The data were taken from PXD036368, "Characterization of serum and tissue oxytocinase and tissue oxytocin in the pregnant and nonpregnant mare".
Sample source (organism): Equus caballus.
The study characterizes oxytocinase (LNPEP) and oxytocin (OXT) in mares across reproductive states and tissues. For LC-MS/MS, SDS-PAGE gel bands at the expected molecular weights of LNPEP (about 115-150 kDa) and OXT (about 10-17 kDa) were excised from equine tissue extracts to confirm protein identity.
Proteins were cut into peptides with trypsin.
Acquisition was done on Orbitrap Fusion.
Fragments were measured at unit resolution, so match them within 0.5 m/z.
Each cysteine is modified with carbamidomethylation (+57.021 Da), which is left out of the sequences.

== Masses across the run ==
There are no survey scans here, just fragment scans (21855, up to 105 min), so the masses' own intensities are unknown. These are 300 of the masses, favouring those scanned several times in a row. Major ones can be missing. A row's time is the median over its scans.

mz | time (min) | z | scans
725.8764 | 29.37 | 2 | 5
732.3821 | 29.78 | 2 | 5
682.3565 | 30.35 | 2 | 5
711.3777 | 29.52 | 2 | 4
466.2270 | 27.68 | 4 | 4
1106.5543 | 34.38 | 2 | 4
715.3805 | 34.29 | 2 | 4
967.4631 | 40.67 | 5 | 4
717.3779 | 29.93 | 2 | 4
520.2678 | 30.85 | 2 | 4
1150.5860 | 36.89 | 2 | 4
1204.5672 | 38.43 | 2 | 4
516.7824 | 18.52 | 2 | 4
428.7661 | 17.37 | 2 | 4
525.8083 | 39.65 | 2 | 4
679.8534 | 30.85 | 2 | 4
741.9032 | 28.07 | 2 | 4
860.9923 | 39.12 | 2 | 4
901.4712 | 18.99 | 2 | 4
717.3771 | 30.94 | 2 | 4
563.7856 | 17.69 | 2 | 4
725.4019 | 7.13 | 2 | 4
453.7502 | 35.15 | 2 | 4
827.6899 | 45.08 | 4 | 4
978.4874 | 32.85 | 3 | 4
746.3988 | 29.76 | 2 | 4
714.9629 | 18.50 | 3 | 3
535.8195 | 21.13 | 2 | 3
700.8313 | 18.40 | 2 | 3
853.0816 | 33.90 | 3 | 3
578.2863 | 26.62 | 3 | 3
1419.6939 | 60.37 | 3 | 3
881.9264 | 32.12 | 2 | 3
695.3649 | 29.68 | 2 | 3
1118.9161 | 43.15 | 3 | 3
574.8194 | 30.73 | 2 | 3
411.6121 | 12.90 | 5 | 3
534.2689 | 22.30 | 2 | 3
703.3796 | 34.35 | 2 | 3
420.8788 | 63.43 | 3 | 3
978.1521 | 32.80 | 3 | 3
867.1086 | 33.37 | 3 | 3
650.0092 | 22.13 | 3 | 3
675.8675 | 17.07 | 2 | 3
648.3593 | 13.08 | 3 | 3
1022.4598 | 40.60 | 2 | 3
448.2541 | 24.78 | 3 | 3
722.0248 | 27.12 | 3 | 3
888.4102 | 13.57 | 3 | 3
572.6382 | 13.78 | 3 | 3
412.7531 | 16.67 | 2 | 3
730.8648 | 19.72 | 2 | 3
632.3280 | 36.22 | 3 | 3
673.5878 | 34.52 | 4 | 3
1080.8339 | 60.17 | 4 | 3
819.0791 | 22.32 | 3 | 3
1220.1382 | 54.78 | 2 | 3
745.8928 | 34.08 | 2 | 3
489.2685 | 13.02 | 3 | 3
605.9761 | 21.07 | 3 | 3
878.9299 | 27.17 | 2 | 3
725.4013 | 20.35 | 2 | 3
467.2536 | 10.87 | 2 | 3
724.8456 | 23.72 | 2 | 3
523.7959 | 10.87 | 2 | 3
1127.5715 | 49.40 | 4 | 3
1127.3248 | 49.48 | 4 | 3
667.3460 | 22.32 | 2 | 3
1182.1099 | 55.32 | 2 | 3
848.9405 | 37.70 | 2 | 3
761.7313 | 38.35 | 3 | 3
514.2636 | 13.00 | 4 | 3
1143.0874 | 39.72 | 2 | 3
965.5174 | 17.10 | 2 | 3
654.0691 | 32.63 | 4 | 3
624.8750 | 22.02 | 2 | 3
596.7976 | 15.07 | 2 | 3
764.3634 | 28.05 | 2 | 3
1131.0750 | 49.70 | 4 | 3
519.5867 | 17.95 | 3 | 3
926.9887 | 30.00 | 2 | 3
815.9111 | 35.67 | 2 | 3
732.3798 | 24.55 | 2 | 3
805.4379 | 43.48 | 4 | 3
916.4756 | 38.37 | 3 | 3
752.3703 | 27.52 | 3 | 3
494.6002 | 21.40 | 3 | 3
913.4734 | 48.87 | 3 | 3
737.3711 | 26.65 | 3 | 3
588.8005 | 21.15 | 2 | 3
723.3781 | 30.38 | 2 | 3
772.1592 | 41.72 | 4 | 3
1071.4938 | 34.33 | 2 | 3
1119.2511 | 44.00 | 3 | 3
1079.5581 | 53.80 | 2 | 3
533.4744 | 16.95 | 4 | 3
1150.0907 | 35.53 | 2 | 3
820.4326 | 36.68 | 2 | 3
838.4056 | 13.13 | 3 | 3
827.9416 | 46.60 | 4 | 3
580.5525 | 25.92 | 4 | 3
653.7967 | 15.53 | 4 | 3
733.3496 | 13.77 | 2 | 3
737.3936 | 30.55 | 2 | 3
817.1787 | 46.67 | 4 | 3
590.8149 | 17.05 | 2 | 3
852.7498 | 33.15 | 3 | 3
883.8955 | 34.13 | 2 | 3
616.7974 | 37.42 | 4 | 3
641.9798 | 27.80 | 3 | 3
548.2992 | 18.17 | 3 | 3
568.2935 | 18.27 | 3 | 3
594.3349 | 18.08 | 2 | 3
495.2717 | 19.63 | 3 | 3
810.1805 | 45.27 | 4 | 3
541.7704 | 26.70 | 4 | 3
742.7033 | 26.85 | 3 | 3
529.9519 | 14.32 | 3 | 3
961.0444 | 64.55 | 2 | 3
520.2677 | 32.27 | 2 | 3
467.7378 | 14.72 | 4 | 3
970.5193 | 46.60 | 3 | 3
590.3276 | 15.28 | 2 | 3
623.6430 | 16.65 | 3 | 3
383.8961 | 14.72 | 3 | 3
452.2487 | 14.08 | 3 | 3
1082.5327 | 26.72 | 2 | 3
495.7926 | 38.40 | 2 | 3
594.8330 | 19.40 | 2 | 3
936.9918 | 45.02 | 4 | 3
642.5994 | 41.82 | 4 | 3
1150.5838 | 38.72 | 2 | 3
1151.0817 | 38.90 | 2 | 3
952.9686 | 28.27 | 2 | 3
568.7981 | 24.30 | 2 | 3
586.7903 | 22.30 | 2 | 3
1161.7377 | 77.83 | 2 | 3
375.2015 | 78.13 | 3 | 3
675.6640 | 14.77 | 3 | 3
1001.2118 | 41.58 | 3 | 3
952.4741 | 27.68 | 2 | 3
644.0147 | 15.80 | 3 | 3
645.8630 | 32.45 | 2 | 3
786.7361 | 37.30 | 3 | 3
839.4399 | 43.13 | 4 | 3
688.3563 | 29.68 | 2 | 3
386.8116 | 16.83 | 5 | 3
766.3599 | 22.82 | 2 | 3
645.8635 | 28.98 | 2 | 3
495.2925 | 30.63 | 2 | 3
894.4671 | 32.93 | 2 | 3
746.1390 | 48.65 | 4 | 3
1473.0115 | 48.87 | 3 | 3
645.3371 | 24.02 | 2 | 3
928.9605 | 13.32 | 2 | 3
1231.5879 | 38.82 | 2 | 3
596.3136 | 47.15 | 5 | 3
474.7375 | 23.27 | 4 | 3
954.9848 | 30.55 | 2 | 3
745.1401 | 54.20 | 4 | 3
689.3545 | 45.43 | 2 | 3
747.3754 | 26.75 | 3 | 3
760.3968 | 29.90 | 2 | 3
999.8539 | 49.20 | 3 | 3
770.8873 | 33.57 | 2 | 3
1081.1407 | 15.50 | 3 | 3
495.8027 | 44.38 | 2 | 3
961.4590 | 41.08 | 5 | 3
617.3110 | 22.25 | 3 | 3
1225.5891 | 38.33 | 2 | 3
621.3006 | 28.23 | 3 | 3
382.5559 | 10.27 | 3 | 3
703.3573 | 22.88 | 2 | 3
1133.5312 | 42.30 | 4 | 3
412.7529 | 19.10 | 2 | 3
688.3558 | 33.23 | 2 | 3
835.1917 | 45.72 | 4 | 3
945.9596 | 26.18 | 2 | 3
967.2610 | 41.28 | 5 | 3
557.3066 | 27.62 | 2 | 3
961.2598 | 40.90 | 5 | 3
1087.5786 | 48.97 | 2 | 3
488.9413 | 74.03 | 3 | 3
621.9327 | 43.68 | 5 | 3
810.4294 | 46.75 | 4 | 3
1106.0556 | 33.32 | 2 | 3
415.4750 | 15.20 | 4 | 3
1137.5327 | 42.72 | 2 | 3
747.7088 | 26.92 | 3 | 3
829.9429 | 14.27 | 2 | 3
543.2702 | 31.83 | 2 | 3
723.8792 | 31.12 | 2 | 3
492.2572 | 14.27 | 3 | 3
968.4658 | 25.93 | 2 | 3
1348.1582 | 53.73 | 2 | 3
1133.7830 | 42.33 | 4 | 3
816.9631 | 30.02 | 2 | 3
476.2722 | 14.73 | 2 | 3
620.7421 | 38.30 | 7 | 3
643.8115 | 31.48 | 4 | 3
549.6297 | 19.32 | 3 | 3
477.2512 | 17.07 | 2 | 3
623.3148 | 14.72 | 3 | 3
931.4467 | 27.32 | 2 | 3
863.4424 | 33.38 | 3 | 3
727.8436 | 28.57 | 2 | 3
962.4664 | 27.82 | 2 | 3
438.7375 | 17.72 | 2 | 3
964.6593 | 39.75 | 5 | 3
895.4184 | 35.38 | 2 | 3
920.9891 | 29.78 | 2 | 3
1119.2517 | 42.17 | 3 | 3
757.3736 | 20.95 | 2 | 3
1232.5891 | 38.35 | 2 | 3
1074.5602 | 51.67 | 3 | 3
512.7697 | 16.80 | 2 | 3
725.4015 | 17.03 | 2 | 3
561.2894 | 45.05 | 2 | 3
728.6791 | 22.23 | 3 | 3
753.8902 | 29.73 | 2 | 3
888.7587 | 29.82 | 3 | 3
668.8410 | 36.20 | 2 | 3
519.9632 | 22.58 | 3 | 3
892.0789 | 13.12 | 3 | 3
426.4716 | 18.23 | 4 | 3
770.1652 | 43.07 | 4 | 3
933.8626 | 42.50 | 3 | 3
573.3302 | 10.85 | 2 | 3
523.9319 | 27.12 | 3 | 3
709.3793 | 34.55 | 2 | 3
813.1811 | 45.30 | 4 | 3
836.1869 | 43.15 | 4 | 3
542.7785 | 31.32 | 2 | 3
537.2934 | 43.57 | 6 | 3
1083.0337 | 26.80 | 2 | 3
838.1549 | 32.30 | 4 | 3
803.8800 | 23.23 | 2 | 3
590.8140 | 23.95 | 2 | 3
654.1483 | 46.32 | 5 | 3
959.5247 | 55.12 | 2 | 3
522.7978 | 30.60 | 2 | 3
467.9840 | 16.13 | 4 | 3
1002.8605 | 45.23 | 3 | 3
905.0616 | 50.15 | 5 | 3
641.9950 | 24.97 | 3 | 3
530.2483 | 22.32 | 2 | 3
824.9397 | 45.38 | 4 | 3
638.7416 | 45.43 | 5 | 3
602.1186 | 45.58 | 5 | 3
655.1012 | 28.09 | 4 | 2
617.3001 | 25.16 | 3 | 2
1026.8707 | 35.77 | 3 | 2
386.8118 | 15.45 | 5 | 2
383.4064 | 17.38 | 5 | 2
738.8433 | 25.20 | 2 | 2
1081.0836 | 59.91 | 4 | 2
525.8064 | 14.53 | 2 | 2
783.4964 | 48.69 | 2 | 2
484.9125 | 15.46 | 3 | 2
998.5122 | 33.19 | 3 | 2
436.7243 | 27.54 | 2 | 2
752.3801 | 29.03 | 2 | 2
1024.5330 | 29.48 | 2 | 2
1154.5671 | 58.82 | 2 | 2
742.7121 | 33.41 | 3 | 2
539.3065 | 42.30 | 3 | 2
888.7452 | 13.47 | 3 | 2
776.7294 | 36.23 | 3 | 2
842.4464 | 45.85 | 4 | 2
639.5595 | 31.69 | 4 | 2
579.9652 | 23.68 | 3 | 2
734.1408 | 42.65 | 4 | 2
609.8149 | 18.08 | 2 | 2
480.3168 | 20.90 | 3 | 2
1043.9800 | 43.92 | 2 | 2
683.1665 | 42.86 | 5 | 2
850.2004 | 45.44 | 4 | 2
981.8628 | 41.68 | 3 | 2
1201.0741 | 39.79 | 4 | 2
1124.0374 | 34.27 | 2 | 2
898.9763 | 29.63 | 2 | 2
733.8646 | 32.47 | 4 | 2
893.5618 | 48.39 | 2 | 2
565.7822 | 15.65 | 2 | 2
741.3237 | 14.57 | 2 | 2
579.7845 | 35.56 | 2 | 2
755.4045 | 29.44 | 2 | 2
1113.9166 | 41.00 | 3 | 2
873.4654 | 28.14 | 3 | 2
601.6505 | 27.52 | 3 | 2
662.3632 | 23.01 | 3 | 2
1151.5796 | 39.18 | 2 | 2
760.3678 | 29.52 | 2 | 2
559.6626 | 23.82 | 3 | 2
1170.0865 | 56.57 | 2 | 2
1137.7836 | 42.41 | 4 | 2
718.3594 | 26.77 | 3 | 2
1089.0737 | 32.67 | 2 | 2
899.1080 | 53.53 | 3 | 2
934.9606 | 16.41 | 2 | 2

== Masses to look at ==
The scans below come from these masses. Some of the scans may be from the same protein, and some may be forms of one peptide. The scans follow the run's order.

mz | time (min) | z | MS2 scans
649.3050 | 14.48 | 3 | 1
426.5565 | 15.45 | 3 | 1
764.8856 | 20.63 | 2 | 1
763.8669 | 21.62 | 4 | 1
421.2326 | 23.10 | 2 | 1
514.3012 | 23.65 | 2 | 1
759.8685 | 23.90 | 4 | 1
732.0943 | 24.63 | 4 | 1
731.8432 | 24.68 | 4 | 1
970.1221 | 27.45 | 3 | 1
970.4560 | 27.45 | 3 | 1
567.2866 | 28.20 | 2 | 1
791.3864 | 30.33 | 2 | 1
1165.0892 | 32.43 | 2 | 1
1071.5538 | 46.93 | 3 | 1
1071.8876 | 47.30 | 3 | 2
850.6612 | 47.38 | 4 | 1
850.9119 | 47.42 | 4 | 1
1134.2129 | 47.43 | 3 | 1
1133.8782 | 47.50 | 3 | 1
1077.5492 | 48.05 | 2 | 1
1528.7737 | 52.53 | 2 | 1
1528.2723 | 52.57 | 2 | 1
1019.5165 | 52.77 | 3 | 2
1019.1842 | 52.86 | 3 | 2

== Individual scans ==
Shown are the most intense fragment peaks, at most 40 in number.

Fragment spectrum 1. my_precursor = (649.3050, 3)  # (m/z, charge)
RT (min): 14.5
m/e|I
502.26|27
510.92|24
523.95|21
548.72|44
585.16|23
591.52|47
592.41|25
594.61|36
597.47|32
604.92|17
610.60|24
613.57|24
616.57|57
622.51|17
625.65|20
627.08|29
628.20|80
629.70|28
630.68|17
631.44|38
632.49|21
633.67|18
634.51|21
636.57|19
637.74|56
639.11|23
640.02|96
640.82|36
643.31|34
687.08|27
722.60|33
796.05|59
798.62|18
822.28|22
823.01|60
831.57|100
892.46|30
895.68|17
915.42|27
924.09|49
First choice: VGQAM[Oxidation]ASTEEKAYEIM[Oxidation]R [secure, 99%]
Protein: Dolichyl-diphosphooligosaccharide--protein glycosyltransferase subunit STT3A (STT3A, A0A9L0T7F4)
Fragment matches:
y11^2	687.08
y12^2	722.60
y13^2	796.05
y14^2	831.57
y15^2	895.68
y15^3	597.47
y16^2	924.09
y16^3	616.57
b10^2	510.92
b12^2 or y16-18^3	610.60

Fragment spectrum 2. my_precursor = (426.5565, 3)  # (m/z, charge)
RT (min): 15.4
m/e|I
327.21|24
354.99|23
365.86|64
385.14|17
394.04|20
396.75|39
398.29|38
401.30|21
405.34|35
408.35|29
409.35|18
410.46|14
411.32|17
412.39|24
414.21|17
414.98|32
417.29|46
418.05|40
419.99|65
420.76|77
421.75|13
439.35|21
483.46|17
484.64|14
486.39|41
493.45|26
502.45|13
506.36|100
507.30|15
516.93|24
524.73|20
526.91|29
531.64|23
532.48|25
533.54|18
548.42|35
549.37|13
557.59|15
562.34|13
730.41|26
First choice: KSGQFPM[Oxidation]PELK [probable, 90%]
Protein: Integrin alpha-1 (ITGA1, F6SHD8)
Fragment matches:
y4	486.39
y6	730.41
y6^2	365.86
y7^2	439.35
b4	401.30
b5	548.42
b7^2	396.75
p-18^3	420.76
b5 isotope	549.37

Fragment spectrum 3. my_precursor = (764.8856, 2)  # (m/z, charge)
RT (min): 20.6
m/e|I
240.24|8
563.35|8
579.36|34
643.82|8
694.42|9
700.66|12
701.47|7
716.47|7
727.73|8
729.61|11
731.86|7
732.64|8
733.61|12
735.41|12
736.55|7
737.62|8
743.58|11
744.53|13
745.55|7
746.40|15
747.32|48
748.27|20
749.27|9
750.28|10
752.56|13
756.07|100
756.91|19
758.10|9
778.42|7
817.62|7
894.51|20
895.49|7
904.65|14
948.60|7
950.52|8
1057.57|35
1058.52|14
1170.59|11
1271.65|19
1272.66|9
First choice: EKTIYEADLQYR [secure, 99%]
Protein: Integrin alpha-1 (ITGA1, F6SHD8)
Fragment matches:
y4	579.36
y5	694.42
y7	894.51
y8	1057.57
y9	1170.59
y10	1271.65
y11^2	700.66
b8	950.52
b2-18	240.24
b6-18	746.40
b7-18	817.62
b6-17 or y6-18	747.32
p-18^2	756.07
y7 isotope	895.49
y8 isotope	1058.52
y10 isotope	1272.66

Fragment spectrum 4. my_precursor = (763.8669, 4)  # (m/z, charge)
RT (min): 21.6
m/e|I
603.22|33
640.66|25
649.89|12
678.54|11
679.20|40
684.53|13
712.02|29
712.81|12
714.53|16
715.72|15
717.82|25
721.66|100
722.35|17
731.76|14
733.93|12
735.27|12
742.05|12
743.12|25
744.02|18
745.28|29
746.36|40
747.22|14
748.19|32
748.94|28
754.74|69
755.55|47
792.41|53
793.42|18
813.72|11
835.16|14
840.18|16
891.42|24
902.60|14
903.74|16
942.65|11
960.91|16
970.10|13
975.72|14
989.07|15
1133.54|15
First choice: KVM[Oxidation]VIVTDGESHDNHQLNQVIQDCEK [secure, 99%]
Protein: Integrin alpha-1 (ITGA1, F6SHD8)
Fragment matches:
y5	679.20
y6	792.41
y7	891.42
y13^2	813.72
y25^3	975.72
b8	902.60
b13^2	714.53
b15^2	840.18
b16^3	603.22
b19^3	721.66
b20^3	754.74
y24^3 or b9-17	942.65
y9 or y19^2	1133.54
y6 isotope	793.42

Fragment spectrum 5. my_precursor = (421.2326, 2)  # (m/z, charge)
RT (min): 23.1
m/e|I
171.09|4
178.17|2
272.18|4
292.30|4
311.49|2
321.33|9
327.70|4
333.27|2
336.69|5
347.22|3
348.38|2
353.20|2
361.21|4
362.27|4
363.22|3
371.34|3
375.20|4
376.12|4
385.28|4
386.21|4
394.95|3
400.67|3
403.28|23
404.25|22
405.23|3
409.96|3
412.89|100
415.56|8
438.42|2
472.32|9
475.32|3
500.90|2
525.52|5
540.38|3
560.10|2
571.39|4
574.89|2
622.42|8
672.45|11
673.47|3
First choice: unidentified

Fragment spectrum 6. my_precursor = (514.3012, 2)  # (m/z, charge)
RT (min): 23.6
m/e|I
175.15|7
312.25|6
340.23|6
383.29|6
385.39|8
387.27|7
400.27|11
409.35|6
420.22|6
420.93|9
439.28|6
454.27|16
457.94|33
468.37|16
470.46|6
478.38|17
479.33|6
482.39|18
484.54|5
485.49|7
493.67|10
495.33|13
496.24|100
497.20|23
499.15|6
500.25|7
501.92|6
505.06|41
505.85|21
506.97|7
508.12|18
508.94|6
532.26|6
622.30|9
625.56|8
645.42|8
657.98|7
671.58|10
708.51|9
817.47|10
First choice: LPTAIM[Oxidation]PLR [secure, 99%]
Protein: Leucyl-cystinyl aminopeptidase (LNPEP, A0A9L0TDM5)
Fragment matches:
y1	175.15
y3	385.39
y4	532.26
y5	645.42
y7	817.47
y7^2	409.35
y8^2	457.94
b3	312.25
b4	383.29
b5	496.24
y7-18^2	400.27
b5-18	478.38
a5	468.37
p-18^2	505.06
b5 isotope	497.20

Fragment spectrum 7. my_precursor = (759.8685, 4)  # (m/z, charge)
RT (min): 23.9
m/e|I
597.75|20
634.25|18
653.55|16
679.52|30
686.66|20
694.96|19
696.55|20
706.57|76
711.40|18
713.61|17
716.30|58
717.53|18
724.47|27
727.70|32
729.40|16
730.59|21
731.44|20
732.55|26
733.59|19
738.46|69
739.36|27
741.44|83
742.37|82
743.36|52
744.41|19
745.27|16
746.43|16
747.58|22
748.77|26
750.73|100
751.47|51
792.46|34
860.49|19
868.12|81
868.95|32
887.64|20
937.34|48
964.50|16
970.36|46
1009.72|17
Compared with scan 4, this peptide measures about 15.99 Da lighter. Shared peaks include scan 4's y6. Moved by the same mass, divided by the ion's charge: scan 4's b13^2 to 706.57, b19^3 to 716.30, y25^3 to 970.36.
First choice: KVMVIVTDGESHDNHQLNQVIQDCEK [probable, 90%]
Protein: Integrin alpha-1 (ITGA1, F6SHD8)
Fragment matches:
y6	792.46
y24^3	937.34
y25^3	970.36
b13^2	706.57
b18^2	1009.72
b19^3	716.30
b23^3	868.12

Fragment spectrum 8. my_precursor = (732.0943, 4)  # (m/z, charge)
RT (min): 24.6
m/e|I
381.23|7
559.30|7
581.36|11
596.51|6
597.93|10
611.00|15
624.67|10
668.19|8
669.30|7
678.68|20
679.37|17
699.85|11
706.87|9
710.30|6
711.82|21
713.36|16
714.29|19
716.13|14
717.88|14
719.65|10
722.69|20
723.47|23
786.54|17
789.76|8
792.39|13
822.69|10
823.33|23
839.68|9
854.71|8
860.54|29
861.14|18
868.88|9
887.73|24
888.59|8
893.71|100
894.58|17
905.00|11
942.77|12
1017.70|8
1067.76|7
First choice: VM[Oxidation]VIVTDGESHDNHQLNQVIQDCEK isolated at M+1 [secure, 98%]
Protein: Integrin alpha-1 (ITGA1, F6SHD8)
Fragment matches:
y5	679.37
y6	792.39
y18^3	717.88
y20^3	789.76
y22^3	860.54
y23^3	893.71
y24^3	942.77
b18^2	1017.70
b19^3 or y18-18^3	711.82

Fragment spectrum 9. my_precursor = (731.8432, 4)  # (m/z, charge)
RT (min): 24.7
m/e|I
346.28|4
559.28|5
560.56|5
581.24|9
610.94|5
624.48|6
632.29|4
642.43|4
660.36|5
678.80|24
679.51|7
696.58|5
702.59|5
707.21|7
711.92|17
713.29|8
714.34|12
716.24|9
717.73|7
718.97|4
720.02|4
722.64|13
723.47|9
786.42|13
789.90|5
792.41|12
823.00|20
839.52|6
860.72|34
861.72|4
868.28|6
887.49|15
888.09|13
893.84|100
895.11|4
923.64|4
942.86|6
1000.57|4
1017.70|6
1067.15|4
Compared with scan 4, the neutral mass is about 128.09 Da lighter. Recurring here: scan 4's y5 and y6. Moved by the same mass, divided by the ion's charge: that scan's b19^3 to 678.80 (b18^3 here).
First choice: VM[Oxidation]VIVTDGESHDNHQLNQVIQDCEK [secure, 99%]
Protein: Integrin alpha-1 (ITGA1, F6SHD8)
Fragment matches:
y5	679.51
y6	792.41
y14^3	581.24
y21^3	823.00
y22^3	860.72
y23^3	893.84
b3	346.28
b18^2	1017.70
b18^3	678.80
b19^3 or y18-18^3	711.92
b16-18^2 or y23-18^3	887.49

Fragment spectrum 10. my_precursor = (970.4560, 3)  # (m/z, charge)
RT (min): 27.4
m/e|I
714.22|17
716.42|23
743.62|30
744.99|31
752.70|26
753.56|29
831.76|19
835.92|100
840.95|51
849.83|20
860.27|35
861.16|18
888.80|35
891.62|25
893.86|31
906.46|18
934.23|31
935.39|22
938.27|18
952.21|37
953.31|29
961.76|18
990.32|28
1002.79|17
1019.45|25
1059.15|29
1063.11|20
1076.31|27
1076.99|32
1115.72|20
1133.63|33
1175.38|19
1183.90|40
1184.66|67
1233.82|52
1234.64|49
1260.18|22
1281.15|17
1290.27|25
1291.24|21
First choice: VMVIVTDGESHDNHQLNQVIQDCEK isolated at M+1 [probable, 90%]
Protein: Integrin alpha-1 (ITGA1, F6SHD8)
Fragment matches:
y7	891.62
y8	1019.45
y9	1133.63
y18^2	1076.31
y20^2	1183.90
y21^2	1233.82
y22^2	1290.27
y23^3	893.86
b16^2	888.80
b19^2	1059.15
b20^2 or y9-18	1115.72

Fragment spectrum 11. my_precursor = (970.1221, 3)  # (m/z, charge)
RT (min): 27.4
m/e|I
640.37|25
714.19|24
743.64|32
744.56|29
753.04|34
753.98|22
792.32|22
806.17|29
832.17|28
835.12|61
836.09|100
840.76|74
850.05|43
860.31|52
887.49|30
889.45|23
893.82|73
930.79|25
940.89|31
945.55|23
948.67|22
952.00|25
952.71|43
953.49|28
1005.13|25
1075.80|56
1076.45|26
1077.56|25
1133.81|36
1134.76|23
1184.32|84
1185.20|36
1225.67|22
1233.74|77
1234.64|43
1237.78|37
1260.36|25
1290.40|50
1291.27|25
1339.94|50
First choice: VMVIVTDGESHDNHQLNQVIQDCEK [probable, 90%]
Protein: Integrin alpha-1 (ITGA1, F6SHD8)
Fragment matches:
y6	792.32
y18^2	1075.80
y20^2	1184.32
y21^2	1233.74
y22^2	1290.40
y23^2	1339.94
y23^3	893.82
b15^2	832.17
b17^2	945.55
y19^2 or y9	1133.81

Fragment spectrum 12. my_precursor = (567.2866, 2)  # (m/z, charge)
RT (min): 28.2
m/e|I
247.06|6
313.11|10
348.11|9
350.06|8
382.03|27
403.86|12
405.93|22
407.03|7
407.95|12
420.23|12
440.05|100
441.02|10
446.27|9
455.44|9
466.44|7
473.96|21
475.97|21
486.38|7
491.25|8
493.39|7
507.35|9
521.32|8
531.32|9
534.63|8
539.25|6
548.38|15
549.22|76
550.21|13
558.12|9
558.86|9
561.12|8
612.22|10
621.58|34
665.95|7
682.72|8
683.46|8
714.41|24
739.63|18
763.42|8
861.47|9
First choice: SGQFPMPELK [favoured, 65%]; or another sequence or form [outside chance, 35%]
Protein: Integrin alpha-1 (ITGA1, F6SHD8), if the peptide is right
Fragment matches:
y4	486.38
y6	714.41
y7	861.47
b4	420.23
p-18^2	558.12

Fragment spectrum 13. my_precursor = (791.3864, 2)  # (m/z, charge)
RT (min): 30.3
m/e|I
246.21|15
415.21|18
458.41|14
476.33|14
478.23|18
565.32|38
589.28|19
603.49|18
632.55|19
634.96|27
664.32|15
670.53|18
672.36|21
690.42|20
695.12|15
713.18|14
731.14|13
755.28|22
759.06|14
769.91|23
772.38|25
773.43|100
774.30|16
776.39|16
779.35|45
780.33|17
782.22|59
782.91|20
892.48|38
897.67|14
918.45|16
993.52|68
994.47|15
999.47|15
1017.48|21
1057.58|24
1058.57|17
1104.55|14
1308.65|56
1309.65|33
First choice: CISDLTLDVSTTEK [secure, 99%]
Protein: Integrin alpha-1 (ITGA1, F6SHD8)
Fragment matches:
y4	478.23
y5	565.32
y6	664.32
y7	779.35
y8	892.48
y9	993.52
y12	1308.65
b4	476.33
b5	589.28
b6	690.42
b8	918.45
b9	1017.48
b10	1104.55
b6-18	672.36
b9-18	999.47
a2	246.21
p-18^2	782.22
y7 isotope	780.33
y9 isotope	994.47
y12 isotope	1309.65

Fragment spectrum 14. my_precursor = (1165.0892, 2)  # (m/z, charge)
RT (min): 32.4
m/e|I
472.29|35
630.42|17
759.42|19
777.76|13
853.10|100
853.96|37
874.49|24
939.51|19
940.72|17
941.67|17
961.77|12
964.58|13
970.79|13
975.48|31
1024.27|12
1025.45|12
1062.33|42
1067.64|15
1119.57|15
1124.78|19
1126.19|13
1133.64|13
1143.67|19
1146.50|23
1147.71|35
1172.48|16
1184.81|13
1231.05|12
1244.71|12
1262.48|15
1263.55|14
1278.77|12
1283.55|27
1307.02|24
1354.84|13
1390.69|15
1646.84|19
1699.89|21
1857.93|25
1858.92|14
First choice: LLQSQIQQQTWTDEGTPSIR [probable, 90%]
Protein: Leucyl-cystinyl aminopeptidase (LNPEP, A0A9L0TDM5)
Fragment matches:
y4	472.29
y6	630.42
y7	759.42
y8	874.49
y9	975.48
y12	1390.69
y14	1646.84
b8	939.51
b9	1067.64
b11	1354.84
b14	1699.89
b16	1857.93
y10-18	1143.67
y11-18	1244.71
b16 isotope	1858.92

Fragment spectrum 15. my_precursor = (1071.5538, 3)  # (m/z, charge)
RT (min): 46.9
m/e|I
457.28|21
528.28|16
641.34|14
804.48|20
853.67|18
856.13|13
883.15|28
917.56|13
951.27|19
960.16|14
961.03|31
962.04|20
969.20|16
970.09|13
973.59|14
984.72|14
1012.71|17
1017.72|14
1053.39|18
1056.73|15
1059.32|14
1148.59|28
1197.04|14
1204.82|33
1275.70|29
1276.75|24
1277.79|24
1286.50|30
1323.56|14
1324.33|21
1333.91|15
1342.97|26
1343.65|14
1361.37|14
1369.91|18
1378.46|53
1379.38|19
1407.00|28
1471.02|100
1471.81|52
First choice: RNEPLASYLGYTVNSATVSGDVLYIAGQPR isolated at M+1 [favoured, 80%]; or RNEPLASYLGYTVN[Deamidated]SATVSGDVLYIAGQPR [outside chance, 10%]; or another sequence or form [outside chance, 10%]
The extra dalton could be deamidation or an isotope peak.
Protein: Integrin alpha-1 (ITGA1, F6SHD8)
Fragment matches, taking the likeliest candidate:
y4	457.28
y5	528.28
y6	641.34
y7	804.48
y8	917.56
y12	1275.70
b18^2	969.20
b19^2	1012.71
b23^2	1204.82
b24^2	1286.50
b25^2	1342.97
b26^2	1378.46
b28^2	1471.02
b18-18^2	960.16
b25-18^2	1333.91
y27^2 or b27^2	1407.00
y12 isotope	1276.75

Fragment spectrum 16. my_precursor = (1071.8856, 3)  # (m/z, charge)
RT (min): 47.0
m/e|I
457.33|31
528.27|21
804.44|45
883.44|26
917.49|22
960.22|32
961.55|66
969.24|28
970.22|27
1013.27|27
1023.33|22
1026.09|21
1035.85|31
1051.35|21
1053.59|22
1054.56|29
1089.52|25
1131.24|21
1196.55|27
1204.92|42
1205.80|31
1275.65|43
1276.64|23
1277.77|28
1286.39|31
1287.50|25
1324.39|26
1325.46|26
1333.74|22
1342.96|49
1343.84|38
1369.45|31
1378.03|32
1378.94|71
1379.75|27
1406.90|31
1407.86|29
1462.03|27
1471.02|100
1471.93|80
First choice: RNEPLASYLGYTVNSATVSGDVLYIAGQPR isolated at M+2 [favoured, 80%]; or RNEPLASYLGYTVN[Deamidated]SATVSGDVLYIAGQPR isolated at M+1 [outside chance, 5%]; or another sequence or form [outside chance, 15%]
The extra dalton could be deamidation or an isotope peak.
Protein: Integrin alpha-1 (ITGA1, F6SHD8)
Fragment matches, taking the likeliest candidate:
y4	457.33
y5	528.27
y7	804.44
y8	917.49
y12	1275.65
b18^2	969.24
b23^2	1204.92
b24^2	1286.39
b25^2	1342.96
b26^2	1378.03
b28^2	1471.02
b18-18^2	960.22
b21-18^2	1089.52
b25-18^2	1333.74
b26-18^2	1369.45
y27^2 or b27^2	1406.90
y12 isotope	1276.64

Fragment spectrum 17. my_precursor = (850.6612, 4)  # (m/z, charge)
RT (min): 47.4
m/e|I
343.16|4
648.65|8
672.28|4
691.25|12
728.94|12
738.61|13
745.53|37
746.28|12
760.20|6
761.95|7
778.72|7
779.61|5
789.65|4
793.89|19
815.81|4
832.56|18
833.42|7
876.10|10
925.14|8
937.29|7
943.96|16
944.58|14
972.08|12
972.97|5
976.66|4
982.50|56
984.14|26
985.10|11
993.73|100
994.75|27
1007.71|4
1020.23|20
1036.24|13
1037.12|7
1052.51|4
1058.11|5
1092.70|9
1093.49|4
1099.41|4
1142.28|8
First choice: DLNLDGFNDIVIGAPLEDDHGGAVYIYHGSGR [probable, 90%]
Protein: Integrin alpha-1 (ITGA1, F6SHD8)
Fragment matches:
y18^2	972.08
y19^2	1007.71
y19^3	672.28
y20^2	1036.24
y20^3	691.25
y21^2	1092.70
y21^3	728.94
y22^2	1142.28
y22^3	761.95
y25^3	876.10
y27^3	943.96
y28^3	982.50
y29^3	1020.23
y30^3	1058.11
b3	343.16
b10-18	1099.41

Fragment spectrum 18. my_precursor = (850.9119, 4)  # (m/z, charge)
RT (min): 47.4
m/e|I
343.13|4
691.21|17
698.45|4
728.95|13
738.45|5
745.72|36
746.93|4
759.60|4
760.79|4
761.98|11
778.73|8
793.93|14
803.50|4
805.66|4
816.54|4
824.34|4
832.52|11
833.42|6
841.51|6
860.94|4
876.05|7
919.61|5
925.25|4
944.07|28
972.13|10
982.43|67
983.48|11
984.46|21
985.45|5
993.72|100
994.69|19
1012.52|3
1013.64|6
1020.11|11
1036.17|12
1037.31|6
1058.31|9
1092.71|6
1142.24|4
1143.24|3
First choice: DLNLDGFNDIVIGAPLEDDHGGAVYIYHGSGR isolated at M+1 [probable, 85%]; or another sequence or form [outside chance, 15%]
Protein: Integrin alpha-1 (ITGA1, F6SHD8)
Fragment matches:
y18^2	972.13
y20^2	1036.17
y20^3	691.21
y21^2	1092.71
y21^3	728.95
y22^2	1142.24
y22^3	761.98
y27^3	944.07
y28^3	982.43
y29^3	1020.11
b3	343.13

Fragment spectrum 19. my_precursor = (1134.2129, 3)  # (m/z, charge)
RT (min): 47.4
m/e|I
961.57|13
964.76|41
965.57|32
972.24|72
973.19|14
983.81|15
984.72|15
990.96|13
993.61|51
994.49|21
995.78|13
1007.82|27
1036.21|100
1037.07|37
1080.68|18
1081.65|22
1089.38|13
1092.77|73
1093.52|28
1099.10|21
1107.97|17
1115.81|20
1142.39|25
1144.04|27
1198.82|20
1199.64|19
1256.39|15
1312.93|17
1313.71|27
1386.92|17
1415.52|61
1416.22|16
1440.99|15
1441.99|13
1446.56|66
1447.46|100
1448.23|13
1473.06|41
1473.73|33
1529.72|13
First choice: DLNLDGFNDIVIGAPLEDDHGGAVYIYHGSGR isolated at M+1 [favoured, 75%]; or DLNLDGFN[Deamidated]DIVIGAPLEDDHGGAVYIYHGSGR [outside chance, 10%]
The extra dalton could be deamidation or an isotope peak.
Protein: Integrin alpha-1 (ITGA1, F6SHD8)
Fragment matches, taking the likeliest candidate:
y18^2	972.24
y19^2	1007.82
y20^2	1036.21
y21^2	1092.77
y22^2	1142.39
y23^2	1198.82
y24^2	1256.39
y26^2	1386.92
y27^2	1415.52
y28^2	1473.06
y29^2	1529.72

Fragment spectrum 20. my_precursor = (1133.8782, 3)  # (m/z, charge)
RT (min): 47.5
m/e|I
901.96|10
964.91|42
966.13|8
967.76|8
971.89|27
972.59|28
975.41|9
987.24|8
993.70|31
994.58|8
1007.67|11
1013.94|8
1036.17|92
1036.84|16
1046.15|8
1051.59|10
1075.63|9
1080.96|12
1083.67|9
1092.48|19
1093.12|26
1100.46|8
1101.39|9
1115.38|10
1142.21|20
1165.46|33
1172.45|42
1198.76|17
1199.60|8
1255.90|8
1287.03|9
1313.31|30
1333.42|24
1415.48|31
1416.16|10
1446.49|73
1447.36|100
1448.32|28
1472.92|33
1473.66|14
The same neutral mass as scan 17, at another charge and at about the same time. Shared peaks include that scan's y18^2, y19^2, y20^2, y21^2 and y22^2.
First choice: DLNLDGFNDIVIGAPLEDDHGGAVYIYHGSGR [probable, 90%]
Protein: Integrin alpha-1 (ITGA1, F6SHD8)
Fragment matches:
y9	1051.59
y18^2	971.89
y19^2	1007.67
y20^2	1036.17
y21^2	1092.48
y22^2	1142.21
y23^2	1198.76
y24^2	1255.90
y25^2	1313.31
y27^2	1415.48
y28^2	1472.92
b19^2	1013.94
b9-17	987.24
b10-17	1100.46

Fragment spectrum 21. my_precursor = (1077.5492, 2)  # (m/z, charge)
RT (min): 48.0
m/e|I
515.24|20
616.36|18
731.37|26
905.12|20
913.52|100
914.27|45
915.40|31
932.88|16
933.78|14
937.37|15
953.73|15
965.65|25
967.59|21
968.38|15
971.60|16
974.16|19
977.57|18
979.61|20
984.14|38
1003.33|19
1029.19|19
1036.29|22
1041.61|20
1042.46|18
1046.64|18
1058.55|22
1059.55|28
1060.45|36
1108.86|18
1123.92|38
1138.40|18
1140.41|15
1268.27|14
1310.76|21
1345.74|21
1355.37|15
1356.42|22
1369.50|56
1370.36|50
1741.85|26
First choice: APDIILLDEATSALDTPNER [probable, 90%]
Protein: ATP-binding cassette sub-family B member 6 (ABCB6, F6YI14)
Fragment matches:
y4	515.24
y5	616.36
y6	731.37
b13	1310.76

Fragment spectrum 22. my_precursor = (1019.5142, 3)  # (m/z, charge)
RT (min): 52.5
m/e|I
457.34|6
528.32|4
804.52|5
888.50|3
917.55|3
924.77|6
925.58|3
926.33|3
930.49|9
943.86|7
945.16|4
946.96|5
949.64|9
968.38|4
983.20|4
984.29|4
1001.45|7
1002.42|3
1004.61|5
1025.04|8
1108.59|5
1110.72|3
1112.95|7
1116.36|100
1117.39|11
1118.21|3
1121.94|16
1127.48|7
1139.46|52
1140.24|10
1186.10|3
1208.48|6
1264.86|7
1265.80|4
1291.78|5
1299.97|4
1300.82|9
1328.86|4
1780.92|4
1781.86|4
First choice: NEPLASYLGYTVN[Deamidated]SATVSGDVLYIAGQPR [uncertain, 60%]; or NEPLASYLGYTVNSATVSGDVLYIAGQPR isolated at M+1 [outside chance, 15%]; or another sequence or form [outside chance, 25%]
The extra dalton could be deamidation or an isotope peak.
Protein: Integrin alpha-1 (ITGA1, F6SHD8), if the peptide is right
Fragment matches, taking the likeliest candidate:
y4	457.34
y5	528.32
y7	804.52
y8	917.55
y18^2	924.77
b8	888.50
b10	1108.59
b25^2	1300.82

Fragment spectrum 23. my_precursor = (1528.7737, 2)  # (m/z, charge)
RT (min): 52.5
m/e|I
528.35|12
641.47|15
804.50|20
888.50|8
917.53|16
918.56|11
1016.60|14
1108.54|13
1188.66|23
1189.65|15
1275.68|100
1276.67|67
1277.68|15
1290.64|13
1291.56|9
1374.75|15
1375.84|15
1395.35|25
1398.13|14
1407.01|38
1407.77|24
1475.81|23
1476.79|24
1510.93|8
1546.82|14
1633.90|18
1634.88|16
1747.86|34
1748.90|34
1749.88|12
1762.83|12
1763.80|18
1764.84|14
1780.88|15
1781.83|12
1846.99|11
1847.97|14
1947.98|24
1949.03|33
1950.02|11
First choice: NEPLASYLGYTVNSATVSGDVLYIAGQPR isolated at M+1 [secure, 99%]
Protein: Integrin alpha-1 (ITGA1, F6SHD8)
Fragment matches:
y5	528.35
y6	641.47
y7	804.50
y8	917.53
y9	1016.60
y11	1188.66
y12	1275.68
y13	1374.75
y14	1475.81
y15	1546.82
y16	1633.90
y17	1747.86
y18	1846.99
y19	1947.98
y27^2	1407.01
b8	888.50
b10	1108.54
b17	1780.88
b12-18	1290.64
b17-18	1762.83
b17-17	1763.80
y8 isotope	918.56
y11 isotope	1189.65
y12 isotope	1276.67
y13 isotope	1375.84
y14 isotope	1476.79
y16 isotope	1634.88
y17 isotope	1748.90
b17-17 isotope	1764.84
b17 isotope	1781.83
y18 isotope	1847.97
y19 isotope	1949.03

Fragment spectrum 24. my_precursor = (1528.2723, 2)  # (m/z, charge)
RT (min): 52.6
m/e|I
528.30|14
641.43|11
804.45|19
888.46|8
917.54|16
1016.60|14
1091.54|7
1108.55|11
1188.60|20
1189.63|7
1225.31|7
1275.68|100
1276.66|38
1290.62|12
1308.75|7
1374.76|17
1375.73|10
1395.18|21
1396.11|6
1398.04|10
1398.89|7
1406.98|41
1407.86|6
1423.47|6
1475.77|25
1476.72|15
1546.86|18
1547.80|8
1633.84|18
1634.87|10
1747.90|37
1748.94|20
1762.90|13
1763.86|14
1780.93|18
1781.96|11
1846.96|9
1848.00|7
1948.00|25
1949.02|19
First choice: NEPLASYLGYTVNSATVSGDVLYIAGQPR [secure, 99%]
Protein: Integrin alpha-1 (ITGA1, F6SHD8)
Fragment matches:
y5	528.30
y6	641.43
y7	804.45
y8	917.54
y9	1016.60
y11	1188.60
y12	1275.68
y13	1374.76
y14	1475.77
y15	1546.86
y16	1633.84
y17	1747.90
y18	1846.96
y19	1948.00
y27^2	1406.98
b8	888.46
b10	1108.55
b12	1308.75
b17	1780.93
b10-17	1091.54
b12-18	1290.62
b17-18	1762.90
y11 isotope	1189.63
y12 isotope	1276.66
y13 isotope	1375.73
y14 isotope	1476.72
y15 isotope	1547.80
y16 isotope	1634.87
y17 isotope	1748.94
b17 isotope	1781.96
y18 isotope	1848.00
y19 isotope	1949.02

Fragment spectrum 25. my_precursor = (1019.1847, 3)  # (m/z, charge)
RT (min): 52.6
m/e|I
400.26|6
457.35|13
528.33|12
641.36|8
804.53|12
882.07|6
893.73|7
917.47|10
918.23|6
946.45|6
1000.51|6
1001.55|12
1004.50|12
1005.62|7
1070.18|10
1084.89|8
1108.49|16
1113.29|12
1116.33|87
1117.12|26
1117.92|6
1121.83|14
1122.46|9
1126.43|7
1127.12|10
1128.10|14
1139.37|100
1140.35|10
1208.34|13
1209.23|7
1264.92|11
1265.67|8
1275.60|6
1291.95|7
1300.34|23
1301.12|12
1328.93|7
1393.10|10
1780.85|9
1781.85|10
Same neutral mass as scan 24, at another charge and at about the same time. The peaks in common include that scan's b10, b17, y5, y6, y7, y8 and y12.
First choice: NEPLASYLGYTVNSATVSGDVLYIAGQPR [probable, 90%]
Protein: Integrin alpha-1 (ITGA1, F6SHD8)
Fragment matches:
y3	400.26
y4	457.35
y5	528.33
y6	641.36
y7	804.53
y8	917.47
y12	1275.60
y21^2	1084.89
b10	1108.49
b17	1780.85
b21^2	1070.18
b22^2	1126.43
b23^2	1208.34
b24^2	1264.92
b25^2	1300.34
b26^2	1328.93
b27^2	1393.10
b17-18^2	882.07
b17 isotope	1781.85

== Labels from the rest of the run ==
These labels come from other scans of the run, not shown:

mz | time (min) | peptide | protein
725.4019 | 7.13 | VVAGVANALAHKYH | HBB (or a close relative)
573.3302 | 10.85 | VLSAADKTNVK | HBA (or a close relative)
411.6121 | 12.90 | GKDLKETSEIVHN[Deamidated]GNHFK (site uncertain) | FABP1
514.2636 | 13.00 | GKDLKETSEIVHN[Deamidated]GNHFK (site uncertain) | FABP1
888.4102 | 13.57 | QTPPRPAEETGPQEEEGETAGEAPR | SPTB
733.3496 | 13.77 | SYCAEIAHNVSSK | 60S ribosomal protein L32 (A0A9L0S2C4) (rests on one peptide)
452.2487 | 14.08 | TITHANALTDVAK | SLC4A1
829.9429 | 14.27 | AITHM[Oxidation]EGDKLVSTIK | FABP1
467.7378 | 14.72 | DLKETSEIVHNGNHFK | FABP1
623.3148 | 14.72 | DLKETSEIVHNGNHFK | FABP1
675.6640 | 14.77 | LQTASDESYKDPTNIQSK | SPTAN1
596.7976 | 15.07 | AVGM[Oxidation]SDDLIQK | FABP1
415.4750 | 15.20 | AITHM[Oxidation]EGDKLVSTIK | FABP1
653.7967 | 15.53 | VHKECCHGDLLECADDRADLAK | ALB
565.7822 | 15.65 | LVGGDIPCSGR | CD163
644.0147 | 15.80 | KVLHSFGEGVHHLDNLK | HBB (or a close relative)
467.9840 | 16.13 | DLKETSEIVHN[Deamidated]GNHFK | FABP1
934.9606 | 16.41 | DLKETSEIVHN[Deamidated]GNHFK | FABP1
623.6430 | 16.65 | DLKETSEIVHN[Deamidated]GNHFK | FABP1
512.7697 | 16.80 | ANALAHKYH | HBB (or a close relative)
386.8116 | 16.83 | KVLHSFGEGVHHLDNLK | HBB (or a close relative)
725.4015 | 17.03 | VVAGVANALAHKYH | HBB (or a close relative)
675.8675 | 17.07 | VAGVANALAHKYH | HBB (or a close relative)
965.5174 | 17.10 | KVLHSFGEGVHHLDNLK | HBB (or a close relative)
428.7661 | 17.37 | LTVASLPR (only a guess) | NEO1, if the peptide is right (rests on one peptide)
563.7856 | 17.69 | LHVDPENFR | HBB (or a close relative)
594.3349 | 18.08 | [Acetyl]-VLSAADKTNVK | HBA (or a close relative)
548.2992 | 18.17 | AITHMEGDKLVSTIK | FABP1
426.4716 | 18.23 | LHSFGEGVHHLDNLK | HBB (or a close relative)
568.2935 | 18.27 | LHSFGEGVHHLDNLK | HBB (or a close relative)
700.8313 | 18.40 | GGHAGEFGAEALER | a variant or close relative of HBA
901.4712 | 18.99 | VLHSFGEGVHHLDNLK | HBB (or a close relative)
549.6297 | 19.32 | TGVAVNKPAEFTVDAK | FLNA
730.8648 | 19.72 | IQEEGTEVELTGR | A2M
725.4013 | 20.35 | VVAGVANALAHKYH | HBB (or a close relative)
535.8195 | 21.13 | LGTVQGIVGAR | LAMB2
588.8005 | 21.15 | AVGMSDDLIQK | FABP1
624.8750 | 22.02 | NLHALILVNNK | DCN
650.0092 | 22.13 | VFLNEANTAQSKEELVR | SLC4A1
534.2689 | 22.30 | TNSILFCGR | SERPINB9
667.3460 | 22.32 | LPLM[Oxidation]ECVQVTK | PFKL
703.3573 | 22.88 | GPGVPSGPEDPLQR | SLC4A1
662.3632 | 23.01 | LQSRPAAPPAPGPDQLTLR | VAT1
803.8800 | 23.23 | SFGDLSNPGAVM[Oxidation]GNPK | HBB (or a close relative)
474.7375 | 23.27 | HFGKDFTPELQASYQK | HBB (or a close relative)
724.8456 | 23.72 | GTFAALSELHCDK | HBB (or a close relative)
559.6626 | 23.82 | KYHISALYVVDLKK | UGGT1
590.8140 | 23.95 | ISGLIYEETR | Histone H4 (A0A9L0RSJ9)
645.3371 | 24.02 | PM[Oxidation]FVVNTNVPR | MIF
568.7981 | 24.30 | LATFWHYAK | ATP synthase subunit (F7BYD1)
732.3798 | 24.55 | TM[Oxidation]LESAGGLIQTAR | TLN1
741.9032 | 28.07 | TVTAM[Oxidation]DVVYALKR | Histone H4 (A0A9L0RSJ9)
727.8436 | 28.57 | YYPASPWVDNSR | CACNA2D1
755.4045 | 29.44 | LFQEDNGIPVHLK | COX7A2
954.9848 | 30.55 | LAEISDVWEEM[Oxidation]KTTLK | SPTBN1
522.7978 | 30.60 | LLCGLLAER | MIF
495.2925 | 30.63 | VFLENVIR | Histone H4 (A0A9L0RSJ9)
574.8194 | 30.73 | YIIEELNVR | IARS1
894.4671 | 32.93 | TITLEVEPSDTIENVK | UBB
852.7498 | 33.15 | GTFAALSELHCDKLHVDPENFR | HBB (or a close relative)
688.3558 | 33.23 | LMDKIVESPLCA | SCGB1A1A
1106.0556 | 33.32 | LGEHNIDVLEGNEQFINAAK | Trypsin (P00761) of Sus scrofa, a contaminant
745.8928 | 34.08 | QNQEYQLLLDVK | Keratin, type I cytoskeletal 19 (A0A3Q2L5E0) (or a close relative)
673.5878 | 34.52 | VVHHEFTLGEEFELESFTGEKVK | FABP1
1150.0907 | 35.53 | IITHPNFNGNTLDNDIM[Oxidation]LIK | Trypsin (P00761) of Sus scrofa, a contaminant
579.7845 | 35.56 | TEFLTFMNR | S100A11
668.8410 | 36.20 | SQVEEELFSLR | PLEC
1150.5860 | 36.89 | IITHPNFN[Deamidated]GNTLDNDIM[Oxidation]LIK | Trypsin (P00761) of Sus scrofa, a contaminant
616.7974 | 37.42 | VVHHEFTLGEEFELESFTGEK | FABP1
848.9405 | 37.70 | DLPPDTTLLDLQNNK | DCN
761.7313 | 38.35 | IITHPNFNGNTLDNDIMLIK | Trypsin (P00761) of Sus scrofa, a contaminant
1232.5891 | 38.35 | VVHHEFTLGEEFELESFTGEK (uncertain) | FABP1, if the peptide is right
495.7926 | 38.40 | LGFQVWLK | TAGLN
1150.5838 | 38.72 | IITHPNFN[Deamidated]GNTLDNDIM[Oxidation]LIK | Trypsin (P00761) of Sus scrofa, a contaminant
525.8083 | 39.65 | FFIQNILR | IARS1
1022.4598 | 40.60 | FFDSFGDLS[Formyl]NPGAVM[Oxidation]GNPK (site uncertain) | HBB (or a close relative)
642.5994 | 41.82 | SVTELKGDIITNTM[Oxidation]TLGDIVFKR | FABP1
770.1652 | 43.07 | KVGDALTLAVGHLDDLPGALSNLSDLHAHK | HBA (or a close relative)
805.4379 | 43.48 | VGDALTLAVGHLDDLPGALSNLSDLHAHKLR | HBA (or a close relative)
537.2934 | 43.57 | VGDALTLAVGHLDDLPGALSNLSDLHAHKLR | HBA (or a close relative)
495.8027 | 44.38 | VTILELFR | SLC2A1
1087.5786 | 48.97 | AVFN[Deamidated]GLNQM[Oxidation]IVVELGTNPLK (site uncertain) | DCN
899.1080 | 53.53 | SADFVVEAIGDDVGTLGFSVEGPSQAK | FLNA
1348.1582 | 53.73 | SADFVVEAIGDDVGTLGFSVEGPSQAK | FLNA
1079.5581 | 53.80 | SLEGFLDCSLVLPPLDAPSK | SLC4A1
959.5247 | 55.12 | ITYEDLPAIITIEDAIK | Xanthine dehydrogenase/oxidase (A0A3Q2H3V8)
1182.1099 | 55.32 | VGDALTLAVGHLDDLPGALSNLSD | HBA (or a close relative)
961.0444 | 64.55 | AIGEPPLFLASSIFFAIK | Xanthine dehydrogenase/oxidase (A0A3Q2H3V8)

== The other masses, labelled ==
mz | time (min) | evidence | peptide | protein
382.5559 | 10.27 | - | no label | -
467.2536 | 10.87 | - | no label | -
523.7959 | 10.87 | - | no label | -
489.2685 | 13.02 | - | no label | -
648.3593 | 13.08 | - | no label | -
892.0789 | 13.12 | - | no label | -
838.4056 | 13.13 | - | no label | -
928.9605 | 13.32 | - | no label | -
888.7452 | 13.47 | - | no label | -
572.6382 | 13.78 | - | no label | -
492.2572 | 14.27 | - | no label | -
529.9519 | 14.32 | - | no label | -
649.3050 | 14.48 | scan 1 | VGQAM[Oxidation]ASTEEKAYEIM[Oxidation]R | STT3A
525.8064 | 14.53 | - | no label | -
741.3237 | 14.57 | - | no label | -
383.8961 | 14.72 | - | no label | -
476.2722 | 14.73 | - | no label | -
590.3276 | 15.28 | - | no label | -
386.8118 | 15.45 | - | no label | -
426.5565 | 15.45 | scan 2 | KSGQFPM[Oxidation]PELK | ITGA1
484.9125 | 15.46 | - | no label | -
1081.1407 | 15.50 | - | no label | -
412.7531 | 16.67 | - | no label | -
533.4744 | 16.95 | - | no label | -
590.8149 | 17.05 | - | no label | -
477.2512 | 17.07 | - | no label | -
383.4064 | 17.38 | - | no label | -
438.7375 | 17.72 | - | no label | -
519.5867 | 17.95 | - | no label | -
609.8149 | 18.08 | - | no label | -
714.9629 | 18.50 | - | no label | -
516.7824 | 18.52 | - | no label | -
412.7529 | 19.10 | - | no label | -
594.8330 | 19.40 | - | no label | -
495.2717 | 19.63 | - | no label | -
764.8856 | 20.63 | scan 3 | EKTIYEADLQYR | ITGA1
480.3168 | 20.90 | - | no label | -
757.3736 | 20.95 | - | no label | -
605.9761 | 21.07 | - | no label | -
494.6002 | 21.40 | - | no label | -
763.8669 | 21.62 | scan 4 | KVM[Oxidation]VIVTDGESHDNHQLNQVIQDCEK | ITGA1
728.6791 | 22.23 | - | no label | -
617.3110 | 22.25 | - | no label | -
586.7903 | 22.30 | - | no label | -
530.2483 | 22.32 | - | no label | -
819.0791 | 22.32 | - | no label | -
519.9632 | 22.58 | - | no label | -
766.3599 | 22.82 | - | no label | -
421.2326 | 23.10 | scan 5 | no label | -
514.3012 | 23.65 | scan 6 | LPTAIM[Oxidation]PLR | LNPEP
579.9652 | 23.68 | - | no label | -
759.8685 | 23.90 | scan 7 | KVMVIVTDGESHDNHQLNQVIQDCEK | ITGA1
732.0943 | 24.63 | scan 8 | VM[Oxidation]VIVTDGESHDNHQLNQVIQDCEK isolated at M+1 | ITGA1
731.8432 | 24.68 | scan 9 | VM[Oxidation]VIVTDGESHDNHQLNQVIQDCEK | ITGA1
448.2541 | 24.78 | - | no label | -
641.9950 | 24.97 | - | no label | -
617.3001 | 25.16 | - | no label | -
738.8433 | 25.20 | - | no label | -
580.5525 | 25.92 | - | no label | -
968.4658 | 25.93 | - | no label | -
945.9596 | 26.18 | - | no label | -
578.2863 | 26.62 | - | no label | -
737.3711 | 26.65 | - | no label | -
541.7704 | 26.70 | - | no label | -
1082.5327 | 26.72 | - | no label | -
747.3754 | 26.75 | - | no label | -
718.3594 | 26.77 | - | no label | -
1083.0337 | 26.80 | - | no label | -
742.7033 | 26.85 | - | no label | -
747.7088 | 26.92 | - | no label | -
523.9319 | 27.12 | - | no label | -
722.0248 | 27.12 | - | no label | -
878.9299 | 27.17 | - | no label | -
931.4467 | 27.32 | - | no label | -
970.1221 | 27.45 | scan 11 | VMVIVTDGESHDNHQLNQVIQDCEK | ITGA1
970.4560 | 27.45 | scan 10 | VMVIVTDGESHDNHQLNQVIQDCEK isolated at M+1 | ITGA1
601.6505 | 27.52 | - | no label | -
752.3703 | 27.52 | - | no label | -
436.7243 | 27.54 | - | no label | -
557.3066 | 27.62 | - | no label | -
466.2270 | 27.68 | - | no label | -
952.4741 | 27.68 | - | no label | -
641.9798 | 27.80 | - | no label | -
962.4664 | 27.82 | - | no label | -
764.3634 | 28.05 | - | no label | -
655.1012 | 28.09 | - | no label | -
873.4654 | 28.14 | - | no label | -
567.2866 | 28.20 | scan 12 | SGQFPMPELK (uncertain) | ITGA1, if the peptide is right
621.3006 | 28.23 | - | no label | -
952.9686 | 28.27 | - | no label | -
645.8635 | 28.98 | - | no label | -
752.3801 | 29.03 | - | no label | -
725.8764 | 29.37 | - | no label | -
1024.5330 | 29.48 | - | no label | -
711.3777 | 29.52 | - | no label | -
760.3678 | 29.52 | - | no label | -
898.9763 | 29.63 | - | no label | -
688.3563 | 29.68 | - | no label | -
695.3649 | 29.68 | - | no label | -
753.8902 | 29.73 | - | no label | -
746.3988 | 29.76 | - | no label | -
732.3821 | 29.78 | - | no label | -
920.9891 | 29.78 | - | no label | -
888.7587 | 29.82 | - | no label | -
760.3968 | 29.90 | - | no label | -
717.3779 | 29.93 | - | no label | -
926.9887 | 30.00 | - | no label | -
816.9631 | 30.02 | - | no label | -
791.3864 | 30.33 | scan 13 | CISDLTLDVSTTEK | ITGA1
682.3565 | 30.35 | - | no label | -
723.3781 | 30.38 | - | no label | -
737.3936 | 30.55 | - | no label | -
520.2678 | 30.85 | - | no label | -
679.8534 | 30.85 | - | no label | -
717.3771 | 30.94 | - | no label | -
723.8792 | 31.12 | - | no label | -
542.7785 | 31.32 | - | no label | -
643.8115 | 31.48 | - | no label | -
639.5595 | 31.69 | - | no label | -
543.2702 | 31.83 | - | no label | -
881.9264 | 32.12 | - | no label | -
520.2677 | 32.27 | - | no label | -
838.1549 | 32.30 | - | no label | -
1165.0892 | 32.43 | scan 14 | LLQSQIQQQTWTDEGTPSIR | LNPEP
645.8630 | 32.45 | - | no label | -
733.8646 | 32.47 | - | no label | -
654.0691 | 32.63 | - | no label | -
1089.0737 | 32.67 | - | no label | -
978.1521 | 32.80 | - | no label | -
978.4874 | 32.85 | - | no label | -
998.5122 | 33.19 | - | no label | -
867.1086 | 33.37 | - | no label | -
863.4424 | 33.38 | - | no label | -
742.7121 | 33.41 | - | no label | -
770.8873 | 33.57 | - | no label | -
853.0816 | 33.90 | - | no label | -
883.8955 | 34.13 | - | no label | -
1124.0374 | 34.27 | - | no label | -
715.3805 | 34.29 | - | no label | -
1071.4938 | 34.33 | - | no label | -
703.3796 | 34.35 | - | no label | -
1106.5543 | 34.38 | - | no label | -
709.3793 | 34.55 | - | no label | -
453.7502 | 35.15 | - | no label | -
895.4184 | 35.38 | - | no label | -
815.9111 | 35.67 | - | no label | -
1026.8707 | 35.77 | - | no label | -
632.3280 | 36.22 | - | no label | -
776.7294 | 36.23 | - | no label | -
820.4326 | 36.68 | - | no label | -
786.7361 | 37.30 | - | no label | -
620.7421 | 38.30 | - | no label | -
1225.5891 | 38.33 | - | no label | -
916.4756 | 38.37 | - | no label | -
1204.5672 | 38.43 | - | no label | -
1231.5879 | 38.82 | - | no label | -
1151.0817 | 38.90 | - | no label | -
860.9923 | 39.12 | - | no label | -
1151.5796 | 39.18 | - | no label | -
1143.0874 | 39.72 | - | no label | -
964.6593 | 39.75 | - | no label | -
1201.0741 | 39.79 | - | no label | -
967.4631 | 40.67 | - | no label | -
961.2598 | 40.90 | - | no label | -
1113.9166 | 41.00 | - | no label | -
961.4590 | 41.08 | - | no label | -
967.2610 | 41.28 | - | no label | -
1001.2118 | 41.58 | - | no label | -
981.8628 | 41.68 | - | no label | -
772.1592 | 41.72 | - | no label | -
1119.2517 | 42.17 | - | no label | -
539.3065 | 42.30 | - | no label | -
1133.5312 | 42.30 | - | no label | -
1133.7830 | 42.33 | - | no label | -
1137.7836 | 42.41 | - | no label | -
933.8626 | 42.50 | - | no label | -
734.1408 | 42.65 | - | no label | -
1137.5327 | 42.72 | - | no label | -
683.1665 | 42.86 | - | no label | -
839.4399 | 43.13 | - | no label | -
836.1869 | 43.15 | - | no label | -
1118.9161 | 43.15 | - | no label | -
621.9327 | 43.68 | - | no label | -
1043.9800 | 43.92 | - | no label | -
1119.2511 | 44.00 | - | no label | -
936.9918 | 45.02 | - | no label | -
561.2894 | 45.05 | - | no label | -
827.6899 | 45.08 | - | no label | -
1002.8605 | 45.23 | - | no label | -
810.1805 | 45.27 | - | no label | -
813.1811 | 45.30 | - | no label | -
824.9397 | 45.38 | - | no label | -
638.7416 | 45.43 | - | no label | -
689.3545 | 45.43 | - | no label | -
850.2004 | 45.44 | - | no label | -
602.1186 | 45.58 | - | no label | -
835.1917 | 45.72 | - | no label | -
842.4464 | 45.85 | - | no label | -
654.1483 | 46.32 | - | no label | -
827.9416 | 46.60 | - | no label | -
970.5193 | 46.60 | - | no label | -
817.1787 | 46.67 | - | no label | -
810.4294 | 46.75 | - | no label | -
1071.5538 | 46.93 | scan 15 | RNEPLASYLGYTVNSATVSGDVLYIAGQPR isolated at M+1 (uncertain) | ITGA1
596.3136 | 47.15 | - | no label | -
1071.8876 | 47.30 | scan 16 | RNEPLASYLGYTVNSATVSGDVLYIAGQPR isolated at M+2 (uncertain) | ITGA1
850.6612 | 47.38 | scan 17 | DLNLDGFNDIVIGAPLEDDHGGAVYIYHGSGR | ITGA1
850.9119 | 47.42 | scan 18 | DLNLDGFNDIVIGAPLEDDHGGAVYIYHGSGR isolated at M+1 | ITGA1
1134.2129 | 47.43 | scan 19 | DLNLDGFNDIVIGAPLEDDHGGAVYIYHGSGR isolated at M+1 (uncertain) | ITGA1
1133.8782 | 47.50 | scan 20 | DLNLDGFNDIVIGAPLEDDHGGAVYIYHGSGR | ITGA1
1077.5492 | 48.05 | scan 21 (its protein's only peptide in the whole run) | APDIILLDEATSALDTPNER | ABCB6 (rests on one peptide)
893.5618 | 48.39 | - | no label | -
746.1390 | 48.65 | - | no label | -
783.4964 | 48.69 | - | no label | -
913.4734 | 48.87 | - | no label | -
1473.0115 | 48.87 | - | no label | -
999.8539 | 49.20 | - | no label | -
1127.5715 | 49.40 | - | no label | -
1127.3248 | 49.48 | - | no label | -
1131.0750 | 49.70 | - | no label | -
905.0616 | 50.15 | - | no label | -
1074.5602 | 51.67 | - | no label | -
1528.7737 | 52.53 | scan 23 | NEPLASYLGYTVNSATVSGDVLYIAGQPR isolated at M+1 | ITGA1
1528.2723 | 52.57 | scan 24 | NEPLASYLGYTVNSATVSGDVLYIAGQPR | ITGA1
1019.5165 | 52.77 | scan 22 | NEPLASYLGYTVN[Deamidated]SATVSGDVLYIAGQPR (uncertain) | ITGA1, if the peptide is right
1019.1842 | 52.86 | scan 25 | NEPLASYLGYTVNSATVSGDVLYIAGQPR | ITGA1
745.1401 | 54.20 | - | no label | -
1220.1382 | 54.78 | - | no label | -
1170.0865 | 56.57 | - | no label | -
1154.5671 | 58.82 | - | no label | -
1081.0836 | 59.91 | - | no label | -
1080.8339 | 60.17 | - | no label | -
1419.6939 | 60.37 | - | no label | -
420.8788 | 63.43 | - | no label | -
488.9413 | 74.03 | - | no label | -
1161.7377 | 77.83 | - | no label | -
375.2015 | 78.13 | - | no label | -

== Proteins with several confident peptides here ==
- Scans 2, 3, 4, 7, 8, 9, 10, 11, 13, 15, 16, 17, 18, 19, 20, 23, 24 and 25: 8 peptides of Integrin alpha-1 (ITGA1, F6SHD8). These scans cover residues 303-328, 457-486, 608-639, 740-751, 842-855 and 1019-1029 of its 1208 residues. Scans 12 and 22 may belong here too.
- Scans 6 and 14: 2 peptides of Leucyl-cystinyl aminopeptidase (LNPEP, A0A9L0TDM5). These scans cover residues 198-206 and 829-848 of its 1056 residues.